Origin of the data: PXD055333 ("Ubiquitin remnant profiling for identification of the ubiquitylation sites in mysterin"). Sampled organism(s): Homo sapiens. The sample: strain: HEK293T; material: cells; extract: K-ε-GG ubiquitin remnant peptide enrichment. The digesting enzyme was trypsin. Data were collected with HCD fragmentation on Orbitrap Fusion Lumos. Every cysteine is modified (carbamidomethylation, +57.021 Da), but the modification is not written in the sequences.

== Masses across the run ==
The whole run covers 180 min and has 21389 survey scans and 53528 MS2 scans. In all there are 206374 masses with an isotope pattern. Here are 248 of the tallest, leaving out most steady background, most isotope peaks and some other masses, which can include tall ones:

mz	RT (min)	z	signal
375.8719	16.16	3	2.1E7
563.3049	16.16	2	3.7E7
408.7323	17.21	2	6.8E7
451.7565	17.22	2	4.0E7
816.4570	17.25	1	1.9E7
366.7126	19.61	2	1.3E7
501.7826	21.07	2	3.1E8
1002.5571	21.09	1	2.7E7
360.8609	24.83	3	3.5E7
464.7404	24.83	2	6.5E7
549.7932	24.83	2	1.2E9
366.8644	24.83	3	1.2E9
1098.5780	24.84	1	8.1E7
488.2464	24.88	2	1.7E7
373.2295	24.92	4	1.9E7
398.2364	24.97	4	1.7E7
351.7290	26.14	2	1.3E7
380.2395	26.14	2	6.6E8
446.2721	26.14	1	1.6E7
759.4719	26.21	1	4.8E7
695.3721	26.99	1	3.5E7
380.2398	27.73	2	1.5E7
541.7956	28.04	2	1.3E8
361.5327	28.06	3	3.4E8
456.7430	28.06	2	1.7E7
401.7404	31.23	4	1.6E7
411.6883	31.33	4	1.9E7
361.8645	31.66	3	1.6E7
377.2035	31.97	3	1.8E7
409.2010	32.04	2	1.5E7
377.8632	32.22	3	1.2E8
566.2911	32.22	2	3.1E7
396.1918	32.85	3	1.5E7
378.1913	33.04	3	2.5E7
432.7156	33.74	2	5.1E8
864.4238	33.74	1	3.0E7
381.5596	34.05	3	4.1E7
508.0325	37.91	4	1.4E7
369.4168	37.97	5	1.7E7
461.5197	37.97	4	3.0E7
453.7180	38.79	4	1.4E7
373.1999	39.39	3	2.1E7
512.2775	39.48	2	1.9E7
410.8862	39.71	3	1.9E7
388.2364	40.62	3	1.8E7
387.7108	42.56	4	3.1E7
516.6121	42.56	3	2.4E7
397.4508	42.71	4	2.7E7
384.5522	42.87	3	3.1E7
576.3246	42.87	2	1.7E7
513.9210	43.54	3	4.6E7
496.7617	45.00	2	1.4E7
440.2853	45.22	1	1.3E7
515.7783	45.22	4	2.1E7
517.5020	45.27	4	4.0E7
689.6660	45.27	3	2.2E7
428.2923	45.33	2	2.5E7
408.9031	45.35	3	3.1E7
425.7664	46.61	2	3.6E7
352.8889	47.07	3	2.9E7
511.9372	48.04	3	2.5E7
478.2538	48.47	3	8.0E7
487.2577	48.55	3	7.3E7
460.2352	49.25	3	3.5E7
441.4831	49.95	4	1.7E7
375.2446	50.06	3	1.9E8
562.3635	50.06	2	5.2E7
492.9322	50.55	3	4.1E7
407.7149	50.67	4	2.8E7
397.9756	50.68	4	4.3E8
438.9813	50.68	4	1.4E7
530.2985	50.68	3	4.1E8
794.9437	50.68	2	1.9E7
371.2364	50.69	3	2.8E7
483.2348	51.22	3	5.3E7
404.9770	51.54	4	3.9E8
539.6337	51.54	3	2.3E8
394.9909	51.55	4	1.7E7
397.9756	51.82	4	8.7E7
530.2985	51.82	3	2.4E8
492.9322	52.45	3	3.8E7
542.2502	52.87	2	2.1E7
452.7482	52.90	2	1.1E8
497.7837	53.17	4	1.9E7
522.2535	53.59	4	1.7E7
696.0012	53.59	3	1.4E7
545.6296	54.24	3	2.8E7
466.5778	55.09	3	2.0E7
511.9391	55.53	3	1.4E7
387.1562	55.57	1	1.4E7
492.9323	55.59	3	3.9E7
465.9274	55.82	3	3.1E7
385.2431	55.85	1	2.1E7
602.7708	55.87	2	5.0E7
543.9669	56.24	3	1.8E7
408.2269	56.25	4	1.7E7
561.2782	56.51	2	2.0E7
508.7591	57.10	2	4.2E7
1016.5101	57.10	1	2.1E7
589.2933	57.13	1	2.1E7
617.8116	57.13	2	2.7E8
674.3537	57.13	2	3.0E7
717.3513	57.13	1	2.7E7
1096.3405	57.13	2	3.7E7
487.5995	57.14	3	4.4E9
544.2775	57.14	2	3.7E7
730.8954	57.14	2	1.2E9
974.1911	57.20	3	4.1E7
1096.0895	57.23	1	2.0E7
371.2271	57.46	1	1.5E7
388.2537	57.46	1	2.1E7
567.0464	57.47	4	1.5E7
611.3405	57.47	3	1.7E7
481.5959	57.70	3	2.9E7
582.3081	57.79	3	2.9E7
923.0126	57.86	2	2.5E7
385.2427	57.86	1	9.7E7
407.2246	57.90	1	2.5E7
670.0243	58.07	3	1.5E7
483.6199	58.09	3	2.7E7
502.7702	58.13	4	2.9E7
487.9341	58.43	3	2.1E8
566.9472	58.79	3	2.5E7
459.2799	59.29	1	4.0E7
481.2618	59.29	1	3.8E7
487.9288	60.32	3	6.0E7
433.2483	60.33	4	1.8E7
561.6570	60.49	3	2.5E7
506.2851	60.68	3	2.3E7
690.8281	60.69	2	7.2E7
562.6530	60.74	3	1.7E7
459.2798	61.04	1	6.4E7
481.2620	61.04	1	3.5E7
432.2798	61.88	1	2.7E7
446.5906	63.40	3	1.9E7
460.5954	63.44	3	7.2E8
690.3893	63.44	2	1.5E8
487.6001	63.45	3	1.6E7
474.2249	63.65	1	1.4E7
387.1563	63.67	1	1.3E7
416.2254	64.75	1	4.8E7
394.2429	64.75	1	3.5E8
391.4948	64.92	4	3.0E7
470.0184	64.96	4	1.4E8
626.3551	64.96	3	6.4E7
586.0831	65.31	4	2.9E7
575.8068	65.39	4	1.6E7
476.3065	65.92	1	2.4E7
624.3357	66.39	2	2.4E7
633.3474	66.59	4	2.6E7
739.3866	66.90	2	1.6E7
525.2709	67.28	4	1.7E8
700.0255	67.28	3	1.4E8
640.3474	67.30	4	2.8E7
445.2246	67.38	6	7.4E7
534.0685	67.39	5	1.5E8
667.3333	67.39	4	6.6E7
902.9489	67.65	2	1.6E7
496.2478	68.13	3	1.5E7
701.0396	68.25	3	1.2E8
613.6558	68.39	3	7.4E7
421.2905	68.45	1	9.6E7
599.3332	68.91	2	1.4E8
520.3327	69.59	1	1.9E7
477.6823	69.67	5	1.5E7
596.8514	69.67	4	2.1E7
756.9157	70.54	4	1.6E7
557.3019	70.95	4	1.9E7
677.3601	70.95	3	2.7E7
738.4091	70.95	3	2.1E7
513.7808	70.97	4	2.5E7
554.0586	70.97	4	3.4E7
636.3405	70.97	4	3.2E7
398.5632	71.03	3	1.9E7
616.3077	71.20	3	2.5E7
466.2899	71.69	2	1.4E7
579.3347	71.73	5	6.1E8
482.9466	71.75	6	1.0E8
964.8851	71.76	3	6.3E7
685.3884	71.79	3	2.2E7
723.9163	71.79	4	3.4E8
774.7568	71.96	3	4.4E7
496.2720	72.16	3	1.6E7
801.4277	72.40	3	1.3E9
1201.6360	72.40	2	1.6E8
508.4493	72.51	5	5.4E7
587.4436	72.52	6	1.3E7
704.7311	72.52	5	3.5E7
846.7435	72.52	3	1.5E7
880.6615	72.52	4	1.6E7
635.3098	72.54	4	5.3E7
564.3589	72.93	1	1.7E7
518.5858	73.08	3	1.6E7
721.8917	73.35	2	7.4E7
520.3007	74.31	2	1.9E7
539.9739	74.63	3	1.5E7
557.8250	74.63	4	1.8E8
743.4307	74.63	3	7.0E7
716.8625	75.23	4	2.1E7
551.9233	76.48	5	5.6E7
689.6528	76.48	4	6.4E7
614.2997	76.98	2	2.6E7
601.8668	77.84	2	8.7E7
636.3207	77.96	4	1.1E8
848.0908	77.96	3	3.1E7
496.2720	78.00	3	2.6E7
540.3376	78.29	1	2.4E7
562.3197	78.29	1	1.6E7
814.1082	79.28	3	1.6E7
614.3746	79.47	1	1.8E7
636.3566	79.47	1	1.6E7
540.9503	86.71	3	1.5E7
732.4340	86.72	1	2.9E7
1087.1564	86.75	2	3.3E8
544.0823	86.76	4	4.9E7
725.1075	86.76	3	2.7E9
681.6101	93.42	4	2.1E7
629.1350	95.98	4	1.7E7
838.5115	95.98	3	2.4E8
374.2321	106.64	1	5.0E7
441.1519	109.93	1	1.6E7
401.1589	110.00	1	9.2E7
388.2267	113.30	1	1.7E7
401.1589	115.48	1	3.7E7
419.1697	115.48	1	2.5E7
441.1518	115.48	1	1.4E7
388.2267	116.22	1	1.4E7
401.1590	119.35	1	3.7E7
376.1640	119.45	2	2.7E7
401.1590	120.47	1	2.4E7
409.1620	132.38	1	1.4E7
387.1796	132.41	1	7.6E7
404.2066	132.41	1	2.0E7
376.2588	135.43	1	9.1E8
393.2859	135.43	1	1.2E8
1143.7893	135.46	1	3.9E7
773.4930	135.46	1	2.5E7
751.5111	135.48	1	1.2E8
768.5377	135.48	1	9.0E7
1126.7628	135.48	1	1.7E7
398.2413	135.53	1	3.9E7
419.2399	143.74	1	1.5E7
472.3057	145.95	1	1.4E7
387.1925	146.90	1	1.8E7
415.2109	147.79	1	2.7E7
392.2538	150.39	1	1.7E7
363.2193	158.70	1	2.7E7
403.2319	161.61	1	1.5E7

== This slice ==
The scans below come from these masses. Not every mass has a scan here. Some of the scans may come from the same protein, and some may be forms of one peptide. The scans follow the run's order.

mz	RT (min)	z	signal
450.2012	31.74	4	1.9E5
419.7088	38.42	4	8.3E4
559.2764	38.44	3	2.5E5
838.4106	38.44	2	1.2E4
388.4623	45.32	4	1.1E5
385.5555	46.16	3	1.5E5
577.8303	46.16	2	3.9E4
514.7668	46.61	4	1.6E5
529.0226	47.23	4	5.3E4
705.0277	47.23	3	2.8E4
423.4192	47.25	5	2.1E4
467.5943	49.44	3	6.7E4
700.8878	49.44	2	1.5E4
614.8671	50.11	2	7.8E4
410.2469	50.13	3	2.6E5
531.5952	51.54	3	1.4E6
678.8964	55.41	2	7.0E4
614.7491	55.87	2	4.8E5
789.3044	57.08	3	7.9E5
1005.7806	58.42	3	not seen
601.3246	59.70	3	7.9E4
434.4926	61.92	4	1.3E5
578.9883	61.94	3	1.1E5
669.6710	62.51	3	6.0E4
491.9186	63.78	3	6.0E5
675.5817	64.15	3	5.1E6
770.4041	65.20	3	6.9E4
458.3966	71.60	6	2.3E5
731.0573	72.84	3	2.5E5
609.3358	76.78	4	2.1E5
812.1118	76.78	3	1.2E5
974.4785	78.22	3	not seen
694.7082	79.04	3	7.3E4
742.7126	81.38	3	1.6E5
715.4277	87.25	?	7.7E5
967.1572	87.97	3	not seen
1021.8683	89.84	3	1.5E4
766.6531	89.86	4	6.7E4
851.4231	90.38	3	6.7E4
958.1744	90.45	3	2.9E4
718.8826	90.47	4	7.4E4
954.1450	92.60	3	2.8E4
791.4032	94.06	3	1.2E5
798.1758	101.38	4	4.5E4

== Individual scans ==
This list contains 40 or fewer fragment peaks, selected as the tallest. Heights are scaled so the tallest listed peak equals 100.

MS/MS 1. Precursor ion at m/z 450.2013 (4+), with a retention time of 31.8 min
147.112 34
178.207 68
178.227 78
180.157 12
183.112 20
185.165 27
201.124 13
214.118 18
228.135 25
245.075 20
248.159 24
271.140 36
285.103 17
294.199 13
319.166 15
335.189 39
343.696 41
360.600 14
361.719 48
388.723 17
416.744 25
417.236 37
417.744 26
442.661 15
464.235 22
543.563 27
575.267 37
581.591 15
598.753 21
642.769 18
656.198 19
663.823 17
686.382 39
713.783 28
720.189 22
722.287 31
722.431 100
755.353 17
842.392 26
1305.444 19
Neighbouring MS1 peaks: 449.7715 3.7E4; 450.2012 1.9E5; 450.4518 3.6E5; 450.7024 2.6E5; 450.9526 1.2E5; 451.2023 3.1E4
Suggested sequence: M[+15.9949]HCCDEVQPK[+114.0429]HVK
P(correct): 85%
Protein: DNA replication licensing factor MCM6 (MCM6, Q14566)
Explained peaks: y1 (147.11); y5 (722.43); y5++ (361.72); b2 (285.10); b5 (720.19); b5++ (360.60); y6-NH3++ (417.24)

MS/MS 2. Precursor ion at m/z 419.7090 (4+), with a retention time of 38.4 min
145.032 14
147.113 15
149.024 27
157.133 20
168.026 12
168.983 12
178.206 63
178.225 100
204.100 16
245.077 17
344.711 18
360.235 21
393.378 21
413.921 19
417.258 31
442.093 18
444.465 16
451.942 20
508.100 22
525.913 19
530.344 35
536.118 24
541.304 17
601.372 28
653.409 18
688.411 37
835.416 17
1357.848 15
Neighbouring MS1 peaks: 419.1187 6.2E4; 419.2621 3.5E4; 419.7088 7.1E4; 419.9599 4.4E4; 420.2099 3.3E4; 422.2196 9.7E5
Suggested sequence: KVEEEEDESALK[+114.0429]R
P(correct): 90%
Protein: DNA replication licensing factor MCM6 (MCM6, Q14566)
Explained peaks: y2 (417.26); y3 (530.34); y4 (601.37); y5 (688.41); y5++ (344.71)

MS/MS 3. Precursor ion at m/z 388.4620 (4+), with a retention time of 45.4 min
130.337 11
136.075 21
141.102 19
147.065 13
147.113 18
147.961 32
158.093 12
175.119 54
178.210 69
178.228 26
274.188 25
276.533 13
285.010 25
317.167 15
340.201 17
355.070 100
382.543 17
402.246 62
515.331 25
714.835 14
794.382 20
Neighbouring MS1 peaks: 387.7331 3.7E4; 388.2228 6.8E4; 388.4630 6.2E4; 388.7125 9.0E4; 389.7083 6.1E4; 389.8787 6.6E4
Suggested sequence: K[+114.0429]PHTESLELQVR
P(correct): 99%
Protein: Extended synaptotagmin-1 (ESYT1, Q9BSJ8)
Explained peaks: y1 (175.12); y2 (274.19); y3 (402.25); y4 (515.33); b2 (340.20); b6 (794.38); y1-NH3 (158.09)

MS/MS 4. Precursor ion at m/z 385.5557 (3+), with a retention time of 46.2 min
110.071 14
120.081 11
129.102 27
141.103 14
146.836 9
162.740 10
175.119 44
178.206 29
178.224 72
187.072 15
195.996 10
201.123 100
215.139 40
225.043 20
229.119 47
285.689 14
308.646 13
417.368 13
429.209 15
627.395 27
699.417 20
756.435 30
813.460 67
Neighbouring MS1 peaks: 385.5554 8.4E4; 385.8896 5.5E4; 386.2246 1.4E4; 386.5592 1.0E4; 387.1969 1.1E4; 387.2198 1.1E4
Suggested sequence: VELGEK[+114.0429]PLR
P(correct): 99%
Protein: Extended synaptotagmin-1 (ESYT1, Q9BSJ8)
Explained peaks: y1 (175.12); y4 (627.40); y5 (756.44); y6 (813.46); b2 (229.12); a2 (201.12); internal-GE (187.07); internal-GEK[+114.0429] (429.21)

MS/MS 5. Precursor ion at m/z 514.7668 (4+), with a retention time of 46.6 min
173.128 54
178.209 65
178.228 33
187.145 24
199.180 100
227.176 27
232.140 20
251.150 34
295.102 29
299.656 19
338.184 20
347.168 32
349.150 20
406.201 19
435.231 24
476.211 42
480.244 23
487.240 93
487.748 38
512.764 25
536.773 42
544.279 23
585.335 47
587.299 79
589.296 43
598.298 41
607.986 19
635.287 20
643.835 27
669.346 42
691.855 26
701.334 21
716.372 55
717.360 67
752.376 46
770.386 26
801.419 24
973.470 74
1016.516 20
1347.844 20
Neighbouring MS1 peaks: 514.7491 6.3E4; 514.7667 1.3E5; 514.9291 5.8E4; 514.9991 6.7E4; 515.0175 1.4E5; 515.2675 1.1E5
Suggested sequence: HLSPYATLTVGDSSHK[+114.0429]TK
P(correct): 90%
Not ruled out: HLSPYATLTVGDSSHKTK[+114.0429] - 10%
Protein: Extended synaptotagmin-1 (ESYT1, Q9BSJ8)
Explained peaks, assuming the first: y6 (801.42); y8 (973.47); y8++ (487.24); y9++ (536.77); y10++ (587.30); y11++ (643.84); b2 (251.15); b3 (338.18); b4 (435.23); b5 (598.30); b5++ (299.66); b6 (669.35); b7 (770.39); b7-H2O (752.38)

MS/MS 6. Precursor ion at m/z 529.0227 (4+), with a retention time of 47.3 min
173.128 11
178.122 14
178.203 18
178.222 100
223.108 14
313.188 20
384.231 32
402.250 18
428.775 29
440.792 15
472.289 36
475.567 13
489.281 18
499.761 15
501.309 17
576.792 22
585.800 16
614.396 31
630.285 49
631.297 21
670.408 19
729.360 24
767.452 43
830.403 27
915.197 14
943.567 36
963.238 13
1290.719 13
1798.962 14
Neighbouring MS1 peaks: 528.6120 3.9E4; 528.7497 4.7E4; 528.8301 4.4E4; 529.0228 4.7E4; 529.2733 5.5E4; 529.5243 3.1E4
Suggested sequence: GTK[+114.0429]HLSPYATLTVGDSSHK
P(correct): 90%
Protein: Extended synaptotagmin-1 (ESYT1, Q9BSJ8)
Explained peaks: y6 (630.29); y7 (729.36); y8 (830.40); b8++ (499.76); b10++ (585.80); b10-H2O++ (576.79)

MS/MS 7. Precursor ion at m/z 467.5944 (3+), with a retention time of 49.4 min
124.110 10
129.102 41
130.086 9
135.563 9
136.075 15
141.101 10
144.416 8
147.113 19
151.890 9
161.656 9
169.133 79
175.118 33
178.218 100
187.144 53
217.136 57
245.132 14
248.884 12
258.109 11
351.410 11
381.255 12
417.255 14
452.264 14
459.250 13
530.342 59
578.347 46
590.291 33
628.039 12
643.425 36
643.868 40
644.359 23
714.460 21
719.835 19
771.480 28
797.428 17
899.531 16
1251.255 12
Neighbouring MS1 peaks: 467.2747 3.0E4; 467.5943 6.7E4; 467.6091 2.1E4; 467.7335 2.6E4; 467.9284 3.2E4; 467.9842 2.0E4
Suggested sequence: LMEQQGALLK[+114.0429]R
P(correct): 99%
Protein: Outer dense fiber protein 2 (ODF2, Q5BJF6)
Explained peaks: y1 (175.12); y2 (417.26); y3 (530.34); y4 (643.43); y5 (714.46); y6 (771.48); y7 (899.53); b2 (245.13); a2 (217.14)

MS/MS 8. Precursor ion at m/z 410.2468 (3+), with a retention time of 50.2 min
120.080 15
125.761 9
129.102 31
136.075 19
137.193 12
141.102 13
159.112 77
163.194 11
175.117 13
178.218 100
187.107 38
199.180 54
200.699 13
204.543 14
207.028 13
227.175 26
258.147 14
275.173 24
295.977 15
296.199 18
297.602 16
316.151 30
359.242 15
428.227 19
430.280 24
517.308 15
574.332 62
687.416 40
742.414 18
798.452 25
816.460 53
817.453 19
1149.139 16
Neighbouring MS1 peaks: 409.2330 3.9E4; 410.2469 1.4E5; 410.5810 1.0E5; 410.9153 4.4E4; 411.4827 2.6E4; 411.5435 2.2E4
Suggested sequence: ILSVELGK[+114.0429]QK
P(correct): 99%
Protein: Acyl-CoA (8-3)-desaturase (FADS1, O60427)
Explained peaks: y2 (275.17); y3 (517.31); y4 (574.33); y5 (687.42); y6 (816.46); b2 (227.18); y1-H2O (129.10); y2-NH3 (258.15); y6-H2O (798.45); b3-H2O (296.20); a2 (199.18); internal-SVE (316.15); internal-GK[+114.0429]Q (428.23)

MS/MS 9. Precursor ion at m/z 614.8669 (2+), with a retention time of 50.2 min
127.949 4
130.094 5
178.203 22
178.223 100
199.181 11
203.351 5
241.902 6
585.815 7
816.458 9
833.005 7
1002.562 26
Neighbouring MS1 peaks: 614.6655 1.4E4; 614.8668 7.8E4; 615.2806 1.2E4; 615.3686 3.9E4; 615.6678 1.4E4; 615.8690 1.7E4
Suggested sequence: ILSVELGK[+114.0429]QK
P(correct): 55%
Not ruled out: ILSVELGKQK[+114.0429] - 5%
Protein: Acyl-CoA (8-3)-desaturase (FADS1, O60427), if the peptide is right
Explained peaks, assuming the first: y6 (816.46); y8 (1002.56); a2 (199.18)

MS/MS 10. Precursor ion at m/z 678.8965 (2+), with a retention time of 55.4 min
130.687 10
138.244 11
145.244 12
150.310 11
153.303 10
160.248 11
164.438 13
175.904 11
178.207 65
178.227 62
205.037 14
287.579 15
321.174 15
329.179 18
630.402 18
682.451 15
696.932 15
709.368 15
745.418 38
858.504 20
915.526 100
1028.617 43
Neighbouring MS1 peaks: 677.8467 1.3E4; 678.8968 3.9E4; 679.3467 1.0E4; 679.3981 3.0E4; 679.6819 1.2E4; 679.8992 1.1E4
Suggested sequence: LSQLGLDAGK[+114.0429]IK
P(correct): 65%
Not ruled out: LSQLGLDAGKIK[+114.0429] - 25%
Protein: TGF-beta-activated kinase 1 and MAP3K7-binding protein 1 (TAB1, Q15750)
Explained peaks, assuming the first: y5 (630.40); y6 (745.42); y7 (858.50); y8 (915.53); y9 (1028.62); b3 (329.18)

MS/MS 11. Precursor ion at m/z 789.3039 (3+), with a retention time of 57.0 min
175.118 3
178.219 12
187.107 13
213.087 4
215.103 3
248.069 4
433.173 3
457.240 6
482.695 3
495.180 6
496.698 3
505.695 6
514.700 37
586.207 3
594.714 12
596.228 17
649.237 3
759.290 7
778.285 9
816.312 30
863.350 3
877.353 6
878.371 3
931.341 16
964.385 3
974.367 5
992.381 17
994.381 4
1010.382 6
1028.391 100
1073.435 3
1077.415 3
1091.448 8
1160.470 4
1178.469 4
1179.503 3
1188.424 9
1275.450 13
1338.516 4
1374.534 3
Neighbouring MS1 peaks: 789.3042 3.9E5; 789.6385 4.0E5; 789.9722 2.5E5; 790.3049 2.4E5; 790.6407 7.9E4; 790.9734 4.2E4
Suggested sequence: DVK[+114.0429]CDMEVSCPDGYTCCR
P(correct): 99%
Protein: Progranulin (GRN, P28799)
Explained peaks: y1 (175.12); y3 (495.18); y4 (596.23); y5 (759.29); y6 (816.31); y7 (931.34); y8 (1028.39); y8++ (514.70); y9 (1188.42); y9++ (594.71); y10 (1275.45); y11 (1374.53); b2 (215.10); b3 (457.24); b7 (992.38); b7++ (496.70); b8 (1091.45); b10 (1338.52); y8-H2O (1010.38); y8-H2O++ (505.70); y9-NH3++ (586.21); b7-H2O (974.37); b8-H2O (1073.44); b9-H2O (1160.47); a2 (187.11); a7 (964.39); internal-PD (213.09); internal-SC (248.07); internal-PDGY (433.17)

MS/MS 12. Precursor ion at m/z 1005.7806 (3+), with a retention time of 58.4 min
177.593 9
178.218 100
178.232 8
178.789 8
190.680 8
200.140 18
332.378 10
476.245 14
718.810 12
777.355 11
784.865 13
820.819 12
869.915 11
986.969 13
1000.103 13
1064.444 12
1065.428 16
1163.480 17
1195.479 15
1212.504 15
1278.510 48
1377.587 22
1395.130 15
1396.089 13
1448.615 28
Suggested sequence: QVDGDNSHVEMK[+114.0429]LAVDEEENADNNTK
P(correct): 60%
Protein: Transferrin receptor protein 1 (TFRC, P02786), if the peptide is right
Explained peaks: y4 (476.25); y10 (1163.48); y11 (1278.51); y12 (1377.59); y13 (1448.62); b11 (1212.50); b10-NH3 (1064.44); b11-NH3 (1195.48); b12-H2O++ (718.81); a2 (200.14); parent-NH3+++ (1000.10)

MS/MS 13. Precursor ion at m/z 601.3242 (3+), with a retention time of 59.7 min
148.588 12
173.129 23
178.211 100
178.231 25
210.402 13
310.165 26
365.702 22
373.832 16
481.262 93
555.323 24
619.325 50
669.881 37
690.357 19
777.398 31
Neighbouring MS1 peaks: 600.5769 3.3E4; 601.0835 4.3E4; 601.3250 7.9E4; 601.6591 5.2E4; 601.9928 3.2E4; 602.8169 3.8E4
Suggested sequence: SLK[+114.0429]QNINLSAPIM[+15.9949]SR
P(correct): 60%
Protein: DNA replication licensing factor MCM6 (MCM6, Q14566), if the peptide is right
Explained peaks: y5 (619.33); y5++ (310.17); y6 (690.36); y7 (777.40); y5-CH4SO (555.32); a2 (173.13)

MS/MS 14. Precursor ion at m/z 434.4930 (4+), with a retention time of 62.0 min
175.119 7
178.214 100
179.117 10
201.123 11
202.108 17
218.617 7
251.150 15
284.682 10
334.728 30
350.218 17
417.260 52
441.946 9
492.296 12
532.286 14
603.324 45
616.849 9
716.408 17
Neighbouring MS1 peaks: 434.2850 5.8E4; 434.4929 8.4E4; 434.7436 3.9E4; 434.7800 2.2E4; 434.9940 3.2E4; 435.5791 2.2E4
Suggested sequence: IHVLEAQDLIAK[+114.0429]DR
P(correct): 90%
Protein: Extended synaptotagmin-1 (ESYT1, Q9BSJ8)
Explained peaks: y1 (175.12); y3 (532.29); y4 (603.32); y5 (716.41); b2 (251.15); b3 (350.22)

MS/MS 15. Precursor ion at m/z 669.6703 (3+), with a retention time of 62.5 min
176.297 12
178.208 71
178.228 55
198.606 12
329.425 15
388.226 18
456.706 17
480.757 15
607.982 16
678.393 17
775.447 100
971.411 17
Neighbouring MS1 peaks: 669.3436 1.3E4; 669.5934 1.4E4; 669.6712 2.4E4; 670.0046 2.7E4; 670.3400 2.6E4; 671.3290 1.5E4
Suggested sequence: SCEK[+114.0429]EVVSAQPATFLAR
P(correct): 60%
Protein: Progranulin (GRN, P28799), if the peptide is right
Explained peaks: y6 (678.39); y7 (775.45); y7++ (388.23)

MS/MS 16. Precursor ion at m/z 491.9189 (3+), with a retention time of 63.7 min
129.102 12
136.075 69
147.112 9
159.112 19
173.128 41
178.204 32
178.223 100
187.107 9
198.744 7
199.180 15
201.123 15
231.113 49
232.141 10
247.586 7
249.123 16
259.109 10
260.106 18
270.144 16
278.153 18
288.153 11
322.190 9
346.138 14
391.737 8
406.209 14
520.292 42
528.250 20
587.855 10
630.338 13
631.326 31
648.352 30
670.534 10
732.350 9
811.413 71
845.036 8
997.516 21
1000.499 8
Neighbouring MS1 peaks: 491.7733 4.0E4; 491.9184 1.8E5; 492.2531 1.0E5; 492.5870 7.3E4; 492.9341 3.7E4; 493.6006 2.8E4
Suggested sequence: not identified

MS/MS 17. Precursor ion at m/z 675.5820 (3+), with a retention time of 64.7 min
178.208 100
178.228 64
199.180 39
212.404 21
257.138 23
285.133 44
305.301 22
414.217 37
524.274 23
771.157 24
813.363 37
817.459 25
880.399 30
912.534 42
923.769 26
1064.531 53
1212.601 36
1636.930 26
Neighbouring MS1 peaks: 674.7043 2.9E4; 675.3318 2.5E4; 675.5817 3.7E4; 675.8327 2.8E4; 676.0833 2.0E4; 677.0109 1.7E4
Suggested sequence: no peptide assigned

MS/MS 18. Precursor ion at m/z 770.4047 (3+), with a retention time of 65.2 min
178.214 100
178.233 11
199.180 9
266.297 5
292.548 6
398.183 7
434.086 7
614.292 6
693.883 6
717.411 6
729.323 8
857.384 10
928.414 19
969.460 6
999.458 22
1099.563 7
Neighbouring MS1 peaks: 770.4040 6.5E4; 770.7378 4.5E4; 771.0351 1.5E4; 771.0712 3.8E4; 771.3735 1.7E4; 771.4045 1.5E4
Suggested sequence: LIKPK[+114.0429]VMEGTVAAQDEFYR
P(correct): 50%
Not ruled out: LIK[+114.0429]PKVMEGTVAAQDEFYR - 40%
Protein: Tyrosine-protein kinase CSK (CSK, P41240)
Explained peaks, assuming the first: y4 (614.29); y5 (729.32); y6 (857.38); y7 (928.41); y8 (999.46); y16-NH3++ (969.46); a2 (199.18)

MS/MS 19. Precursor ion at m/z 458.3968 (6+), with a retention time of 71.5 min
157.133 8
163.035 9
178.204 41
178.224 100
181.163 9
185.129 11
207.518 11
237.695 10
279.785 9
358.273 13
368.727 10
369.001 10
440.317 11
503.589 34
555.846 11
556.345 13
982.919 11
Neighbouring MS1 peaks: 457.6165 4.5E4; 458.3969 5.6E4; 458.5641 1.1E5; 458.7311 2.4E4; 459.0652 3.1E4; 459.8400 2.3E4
Suggested sequence: LAYMPHTFFIGDHANM[+15.9949]FPHLK[+114.0429]K
P(correct): 35%
Not ruled out: LAYM[+15.9949]PHTFFIGDHANMFPHLK[+114.0429]K - 25%
Protein: UDP-N-acetylglucosamine--peptide N-acetylglucosaminyltransferase 110 kDa subunit (OGT, O15294), if the peptide is right
Explained peaks, assuming the first: y5++ (368.73); b2 (185.13); a2 (157.13)

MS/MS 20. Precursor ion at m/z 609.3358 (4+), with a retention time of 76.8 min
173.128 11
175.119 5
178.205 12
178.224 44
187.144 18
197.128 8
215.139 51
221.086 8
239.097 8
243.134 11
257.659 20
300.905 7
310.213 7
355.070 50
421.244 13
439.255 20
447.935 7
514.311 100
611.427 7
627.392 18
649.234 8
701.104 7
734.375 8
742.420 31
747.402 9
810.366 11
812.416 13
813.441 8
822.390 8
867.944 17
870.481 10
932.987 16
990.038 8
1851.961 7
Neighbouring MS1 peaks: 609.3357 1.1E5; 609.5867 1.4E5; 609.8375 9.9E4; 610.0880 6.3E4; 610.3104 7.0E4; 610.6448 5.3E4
Suggested sequence: EILTLLQGVHQGAGFQDIPK[+114.0429]R
P(correct): 90%
Protein: Translin (TSN, Q15631)
Explained peaks: y1 (175.12); y3 (514.31); y3++ (257.66); y4 (627.39); y5 (742.42); y6 (870.48); y12++ (734.38); y14++ (812.42); y16++ (932.99); b2 (243.13); y15-NH3++ (867.94); b4-H2O (439.26); a2 (215.14)

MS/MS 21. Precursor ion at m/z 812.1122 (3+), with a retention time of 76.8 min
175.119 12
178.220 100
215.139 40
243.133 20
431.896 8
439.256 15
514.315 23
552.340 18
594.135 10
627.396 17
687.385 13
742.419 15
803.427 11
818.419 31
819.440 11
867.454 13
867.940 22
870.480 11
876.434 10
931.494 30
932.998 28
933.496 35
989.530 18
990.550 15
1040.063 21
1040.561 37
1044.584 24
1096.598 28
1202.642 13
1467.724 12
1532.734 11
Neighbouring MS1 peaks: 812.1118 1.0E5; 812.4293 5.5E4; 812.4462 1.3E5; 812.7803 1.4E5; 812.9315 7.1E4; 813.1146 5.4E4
The same neutral mass as scan 20, at another charge and at about the same time. Recurring here: scan 20's b2, y1, y3, y4, y5, y6 and y16++.
Suggested sequence: EILTLLQGVHQGAGFQDIPK[+114.0429]R
P(correct): 99%
Protein: Translin (TSN, Q15631)
Explained peaks: y1 (175.12); y3 (514.32); y4 (627.40); y5 (742.42); y6 (870.48); y10 (1202.64); y12 (1467.72); y15++ (876.43); y16++ (933.00); y17++ (989.53); y18++ (1040.06); y19++ (1096.60); b2 (243.13); y14-H2O++ (803.43); y15-H2O++ (867.45); y15-NH3++ (867.94); b4-H2O (439.26); b5-H2O (552.34); a2 (215.14); y16++ iso1 (933.50); y18++ iso1 (1040.56)

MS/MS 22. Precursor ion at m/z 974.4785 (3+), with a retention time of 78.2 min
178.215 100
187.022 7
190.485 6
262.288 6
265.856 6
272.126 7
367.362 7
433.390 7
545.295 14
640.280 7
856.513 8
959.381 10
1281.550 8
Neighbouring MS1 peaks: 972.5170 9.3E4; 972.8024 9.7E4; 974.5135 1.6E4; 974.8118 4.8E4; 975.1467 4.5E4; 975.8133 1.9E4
Suggested sequence: AEAVESAQAGDK[+114.0429]CDFTGTLIVVPDVSK
P(correct): 60%
Protein: DNA replication licensing factor MCM6 (MCM6, Q14566), if the peptide is right
Explained peaks: y5 (545.30); y8 (856.51); b3 (272.13)

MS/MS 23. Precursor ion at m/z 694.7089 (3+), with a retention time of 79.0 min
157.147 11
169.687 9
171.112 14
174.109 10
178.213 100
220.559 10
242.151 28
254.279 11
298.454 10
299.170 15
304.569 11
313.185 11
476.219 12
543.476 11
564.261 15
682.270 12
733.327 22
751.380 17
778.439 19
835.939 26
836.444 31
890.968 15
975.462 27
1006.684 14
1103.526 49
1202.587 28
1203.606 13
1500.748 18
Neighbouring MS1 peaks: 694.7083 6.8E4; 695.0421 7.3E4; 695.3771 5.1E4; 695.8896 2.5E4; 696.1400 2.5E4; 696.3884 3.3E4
Suggested sequence: AVLQAVGQLVQK[+114.0429]EQWDR
P(correct): 99%
Protein: BLOC-2 complex member HPS6 (HPS6, Q86YV9)
Explained peaks: y3 (476.22); y5 (733.33); y6 (975.46); y7 (1103.53); y8 (1202.59); y11 (1500.75); y13++ (835.94); b2 (171.11); y14-H2O++ (890.97); internal-QAV (299.17); internal-LQA (313.19); y13++ iso1 (836.44)

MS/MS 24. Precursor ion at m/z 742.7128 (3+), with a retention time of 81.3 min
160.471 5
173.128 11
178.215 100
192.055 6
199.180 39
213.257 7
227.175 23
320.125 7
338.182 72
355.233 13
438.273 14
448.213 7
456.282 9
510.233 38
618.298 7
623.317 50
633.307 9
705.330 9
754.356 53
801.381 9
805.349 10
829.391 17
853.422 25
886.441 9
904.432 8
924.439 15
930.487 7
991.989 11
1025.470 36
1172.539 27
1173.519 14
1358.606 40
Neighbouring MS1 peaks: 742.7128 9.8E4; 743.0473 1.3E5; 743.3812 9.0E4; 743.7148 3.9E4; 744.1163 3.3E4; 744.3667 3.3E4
Suggested sequence: LLQTIGK[+114.0429]GEFGDVMLGDYR
P(correct): 99%
Protein: Tyrosine-protein kinase CSK (CSK, P41240)
Explained peaks: y2 (338.18); y4 (510.23); y5 (623.32); y6 (754.36); y7 (853.42); y9 (1025.47); y10 (1172.54); y12 (1358.61); y14++ (829.39); b2 (227.18); b3 (355.23); b4 (456.28); b4-H2O (438.27); a2 (199.18); internal-FGD (320.13)

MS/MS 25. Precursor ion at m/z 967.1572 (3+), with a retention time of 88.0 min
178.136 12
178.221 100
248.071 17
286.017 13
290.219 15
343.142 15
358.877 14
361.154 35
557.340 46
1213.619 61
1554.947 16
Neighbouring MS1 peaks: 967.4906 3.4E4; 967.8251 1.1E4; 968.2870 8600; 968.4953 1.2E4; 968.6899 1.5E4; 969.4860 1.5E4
Suggested sequence: CSLLPVVNNSGAICNSWK[+114.0429]LDPATLR
P(correct): 60%
Protein: Mediator of RNA polymerase II transcription subunit 23 (MED23, Q9ULK4), if the peptide is right
Explained peaks: y5 (557.34); y21++ (1213.62); b2 (248.07); b3 (361.15); b3-H2O (343.14)

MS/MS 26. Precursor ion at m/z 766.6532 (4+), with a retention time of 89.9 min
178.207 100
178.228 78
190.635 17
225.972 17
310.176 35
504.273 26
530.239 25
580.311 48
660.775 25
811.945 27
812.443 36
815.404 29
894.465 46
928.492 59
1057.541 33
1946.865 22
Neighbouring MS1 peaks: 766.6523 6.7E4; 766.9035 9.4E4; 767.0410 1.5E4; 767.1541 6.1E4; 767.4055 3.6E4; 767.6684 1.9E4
Suggested sequence: SAHFSTLAIK[+114.0429]QNPLLAEAYSNLGNVYK
P(correct): 90%
Protein: UDP-N-acetylglucosamine--peptide N-acetylglucosaminyltransferase 110 kDa subunit (OGT, O15294)
Explained peaks: y2 (310.18); y5 (580.31); y8 (894.47); y9 (1057.54); b5 (530.24); b8 (815.40); b9 (928.49); b14++ (811.95); b14++ iso1 (812.44)

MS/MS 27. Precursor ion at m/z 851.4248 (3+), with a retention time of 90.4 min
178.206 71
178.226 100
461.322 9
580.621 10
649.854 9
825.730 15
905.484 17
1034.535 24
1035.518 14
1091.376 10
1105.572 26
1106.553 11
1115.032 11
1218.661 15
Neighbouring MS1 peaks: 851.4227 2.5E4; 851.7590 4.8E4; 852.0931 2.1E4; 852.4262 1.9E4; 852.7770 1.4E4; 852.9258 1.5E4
Suggested sequence: CIK[+114.0429]NDATAQAFLAEASVMTQLR
P(correct): 60%
Protein: Tyrosine-protein kinase CSK (CSK, P41240), if the peptide is right
Explained peaks: y8 (905.48); y9 (1034.54); y10 (1105.57); y11 (1218.66)

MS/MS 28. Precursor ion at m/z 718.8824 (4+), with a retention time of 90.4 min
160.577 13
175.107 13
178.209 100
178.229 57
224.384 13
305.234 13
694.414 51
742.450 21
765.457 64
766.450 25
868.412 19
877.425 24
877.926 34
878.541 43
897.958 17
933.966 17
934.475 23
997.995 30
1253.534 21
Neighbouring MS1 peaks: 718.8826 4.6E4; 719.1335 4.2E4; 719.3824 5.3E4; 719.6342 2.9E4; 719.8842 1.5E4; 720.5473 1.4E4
Suggested sequence: TTLK[+114.0429]ALPEGACHLSCLQIASFLLSK
P(correct): 90%
Protein: Inositol 1,4,5-trisphosphate receptor-interacting protein (ITPRIP, Q8IWB1)
Explained peaks: y6 (694.41); y7 (765.46); y8 (878.54); b6 (742.45); b15++ (877.43); b16++ (933.97); b17++ (998.00); b15-H2O++ (868.41); a2 (175.11); b15++ iso1 (877.93); b16++ iso1 (934.48)

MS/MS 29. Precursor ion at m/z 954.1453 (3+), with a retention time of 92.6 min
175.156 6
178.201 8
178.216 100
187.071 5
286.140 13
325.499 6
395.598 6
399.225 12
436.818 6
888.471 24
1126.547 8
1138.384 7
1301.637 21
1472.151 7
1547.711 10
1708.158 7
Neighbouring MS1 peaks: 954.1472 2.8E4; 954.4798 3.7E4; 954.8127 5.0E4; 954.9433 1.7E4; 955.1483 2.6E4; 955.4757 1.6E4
Suggested sequence: DAVLLVFANK[+114.0429]QDMPNAMPVSELTDK
P(correct): 90%
Protein: ADP-ribosylation factor 5 (ARF5, P84085)
Explained peaks: y8 (888.47); y12 (1301.64); y14 (1547.71); b2 (187.07); b3 (286.14); b4 (399.23)

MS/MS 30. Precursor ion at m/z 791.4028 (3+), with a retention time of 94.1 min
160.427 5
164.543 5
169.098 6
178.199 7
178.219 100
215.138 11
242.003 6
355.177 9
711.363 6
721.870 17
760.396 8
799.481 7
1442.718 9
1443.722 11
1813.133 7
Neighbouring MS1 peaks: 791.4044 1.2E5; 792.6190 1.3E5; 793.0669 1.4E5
Suggested sequence: ELPAWVSFPDVEK[+114.0429]AEWLNK
P(correct): 60%
Protein: Extended synaptotagmin-1 (ESYT1, Q9BSJ8), if the peptide is right
Explained peaks: y6 (760.40); y11 (1442.72); y11++ (721.87); a2 (215.14); internal-PAW (355.18); y11 iso1 (1443.72)

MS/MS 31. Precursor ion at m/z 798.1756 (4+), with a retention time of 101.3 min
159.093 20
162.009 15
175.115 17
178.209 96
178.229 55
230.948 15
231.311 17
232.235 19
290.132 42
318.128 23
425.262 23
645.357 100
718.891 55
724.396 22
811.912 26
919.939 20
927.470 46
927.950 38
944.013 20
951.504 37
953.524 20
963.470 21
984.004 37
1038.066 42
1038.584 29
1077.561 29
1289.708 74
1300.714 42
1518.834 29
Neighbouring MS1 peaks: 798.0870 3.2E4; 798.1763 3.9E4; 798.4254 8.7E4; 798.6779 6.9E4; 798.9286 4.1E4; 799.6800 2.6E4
Suggested sequence: LDVGK[+114.0429]VLQASVLDDWFPLQGGQGQVHLR
P(correct): 60%
Protein: Extended synaptotagmin-1 (ESYT1, Q9BSJ8), if the peptide is right
Explained peaks: y3 (425.26); y9 (951.50); y12 (1289.71); y12++ (645.36); y13++ (718.89); b9 (1038.58); Imm-W (159.09)

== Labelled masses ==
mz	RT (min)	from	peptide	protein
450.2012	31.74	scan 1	M[+15.9949]HCCDEVQPK[+114.0429]HVK	MCM6
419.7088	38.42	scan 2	KVEEEEDESALK[+114.0429]R	MCM6
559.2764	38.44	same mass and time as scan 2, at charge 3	KVEEEEDESALK[+114.0429]R	MCM6
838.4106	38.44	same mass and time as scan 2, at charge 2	KVEEEEDESALK[+114.0429]R	MCM6
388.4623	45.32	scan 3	K[+114.0429]PHTESLELQVR	ESYT1
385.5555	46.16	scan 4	VELGEK[+114.0429]PLR	ESYT1
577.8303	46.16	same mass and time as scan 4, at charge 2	VELGEK[+114.0429]PLR	ESYT1
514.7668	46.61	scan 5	HLSPYATLTVGDSSHK[+114.0429]TK (site uncertain)	ESYT1
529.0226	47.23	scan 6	GTK[+114.0429]HLSPYATLTVGDSSHK	ESYT1
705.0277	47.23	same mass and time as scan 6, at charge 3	GTK[+114.0429]HLSPYATLTVGDSSHK	ESYT1
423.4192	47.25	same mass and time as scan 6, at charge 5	GTK[+114.0429]HLSPYATLTVGDSSHK	ESYT1
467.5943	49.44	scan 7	LMEQQGALLK[+114.0429]R	ODF2
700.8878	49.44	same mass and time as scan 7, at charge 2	LMEQQGALLK[+114.0429]R	ODF2
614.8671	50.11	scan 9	ILSVELGK[+114.0429]QK (uncertain)	FADS1, if the peptide is right
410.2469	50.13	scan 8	ILSVELGK[+114.0429]QK	FADS1
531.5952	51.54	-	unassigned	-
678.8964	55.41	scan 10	LSQLGLDAGK[+114.0429]IK (site uncertain)	TAB1
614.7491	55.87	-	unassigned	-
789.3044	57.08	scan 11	DVK[+114.0429]CDMEVSCPDGYTCCR	GRN
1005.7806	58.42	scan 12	QVDGDNSHVEMK[+114.0429]LAVDEEENADNNTK (uncertain)	TFRC, if the peptide is right
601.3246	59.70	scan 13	SLK[+114.0429]QNINLSAPIM[+15.9949]SR (uncertain)	MCM6, if the peptide is right
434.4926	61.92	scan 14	IHVLEAQDLIAK[+114.0429]DR	ESYT1
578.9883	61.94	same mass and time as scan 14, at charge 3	IHVLEAQDLIAK[+114.0429]DR	ESYT1
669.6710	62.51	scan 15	SCEK[+114.0429]EVVSAQPATFLAR (uncertain)	GRN, if the peptide is right
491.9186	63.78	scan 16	unassigned	-
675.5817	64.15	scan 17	unassigned	-
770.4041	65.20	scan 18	LIKPK[+114.0429]VMEGTVAAQDEFYR (site uncertain)	CSK
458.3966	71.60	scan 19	LAYMPHTFFIGDHANM[+15.9949]FPHLK[+114.0429]K (only a guess)	OGT, if the peptide is right
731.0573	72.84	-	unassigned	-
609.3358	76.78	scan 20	EILTLLQGVHQGAGFQDIPK[+114.0429]R	TSN
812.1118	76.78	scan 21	EILTLLQGVHQGAGFQDIPK[+114.0429]R	TSN
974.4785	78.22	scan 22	AEAVESAQAGDK[+114.0429]CDFTGTLIVVPDVSK (uncertain)	MCM6, if the peptide is right
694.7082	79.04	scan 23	AVLQAVGQLVQK[+114.0429]EQWDR	HPS6
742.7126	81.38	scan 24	LLQTIGK[+114.0429]GEFGDVMLGDYR	CSK
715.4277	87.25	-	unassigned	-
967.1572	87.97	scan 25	CSLLPVVNNSGAICNSWK[+114.0429]LDPATLR (uncertain)	MED23, if the peptide is right
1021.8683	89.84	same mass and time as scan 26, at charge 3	SAHFSTLAIK[+114.0429]QNPLLAEAYSNLGNVYK	OGT
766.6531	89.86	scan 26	SAHFSTLAIK[+114.0429]QNPLLAEAYSNLGNVYK	OGT
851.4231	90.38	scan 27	CIK[+114.0429]NDATAQAFLAEASVMTQLR (uncertain)	CSK, if the peptide is right
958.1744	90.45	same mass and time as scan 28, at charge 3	TTLK[+114.0429]ALPEGACHLSCLQIASFLLSK	ITPRIP
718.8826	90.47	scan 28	TTLK[+114.0429]ALPEGACHLSCLQIASFLLSK	ITPRIP
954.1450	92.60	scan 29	DAVLLVFANK[+114.0429]QDMPNAMPVSELTDK	ARF5
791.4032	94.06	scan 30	ELPAWVSFPDVEK[+114.0429]AEWLNK (uncertain)	ESYT1, if the peptide is right
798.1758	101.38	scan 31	LDVGK[+114.0429]VLQASVLDDWFPLQGGQGQVHLR (uncertain)	ESYT1, if the peptide is right

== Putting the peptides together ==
- Scans 1 and 2: 2 peptides of DNA replication licensing factor MCM6 (MCM6, Q14566). These scans cover residues 634-646 and 733-745 of its 821 residues. Scans 13 and 22 may belong here too.
- Scans 3, 4, 5, 6 and 14: 5 peptides of Extended synaptotagmin-1 (ESYT1, Q9BSJ8). These scans cover residues 184-192, 651-664, 815-835 and 855-866 of its 1104 residues. Scans 30 and 31 may belong here too.
- Scans 18 and 24: 2 peptides of Tyrosine-protein kinase CSK (CSK, P41240). These scans cover residues 167-185 and 197-215 of its 450 residues. Scan 27 may belong here too.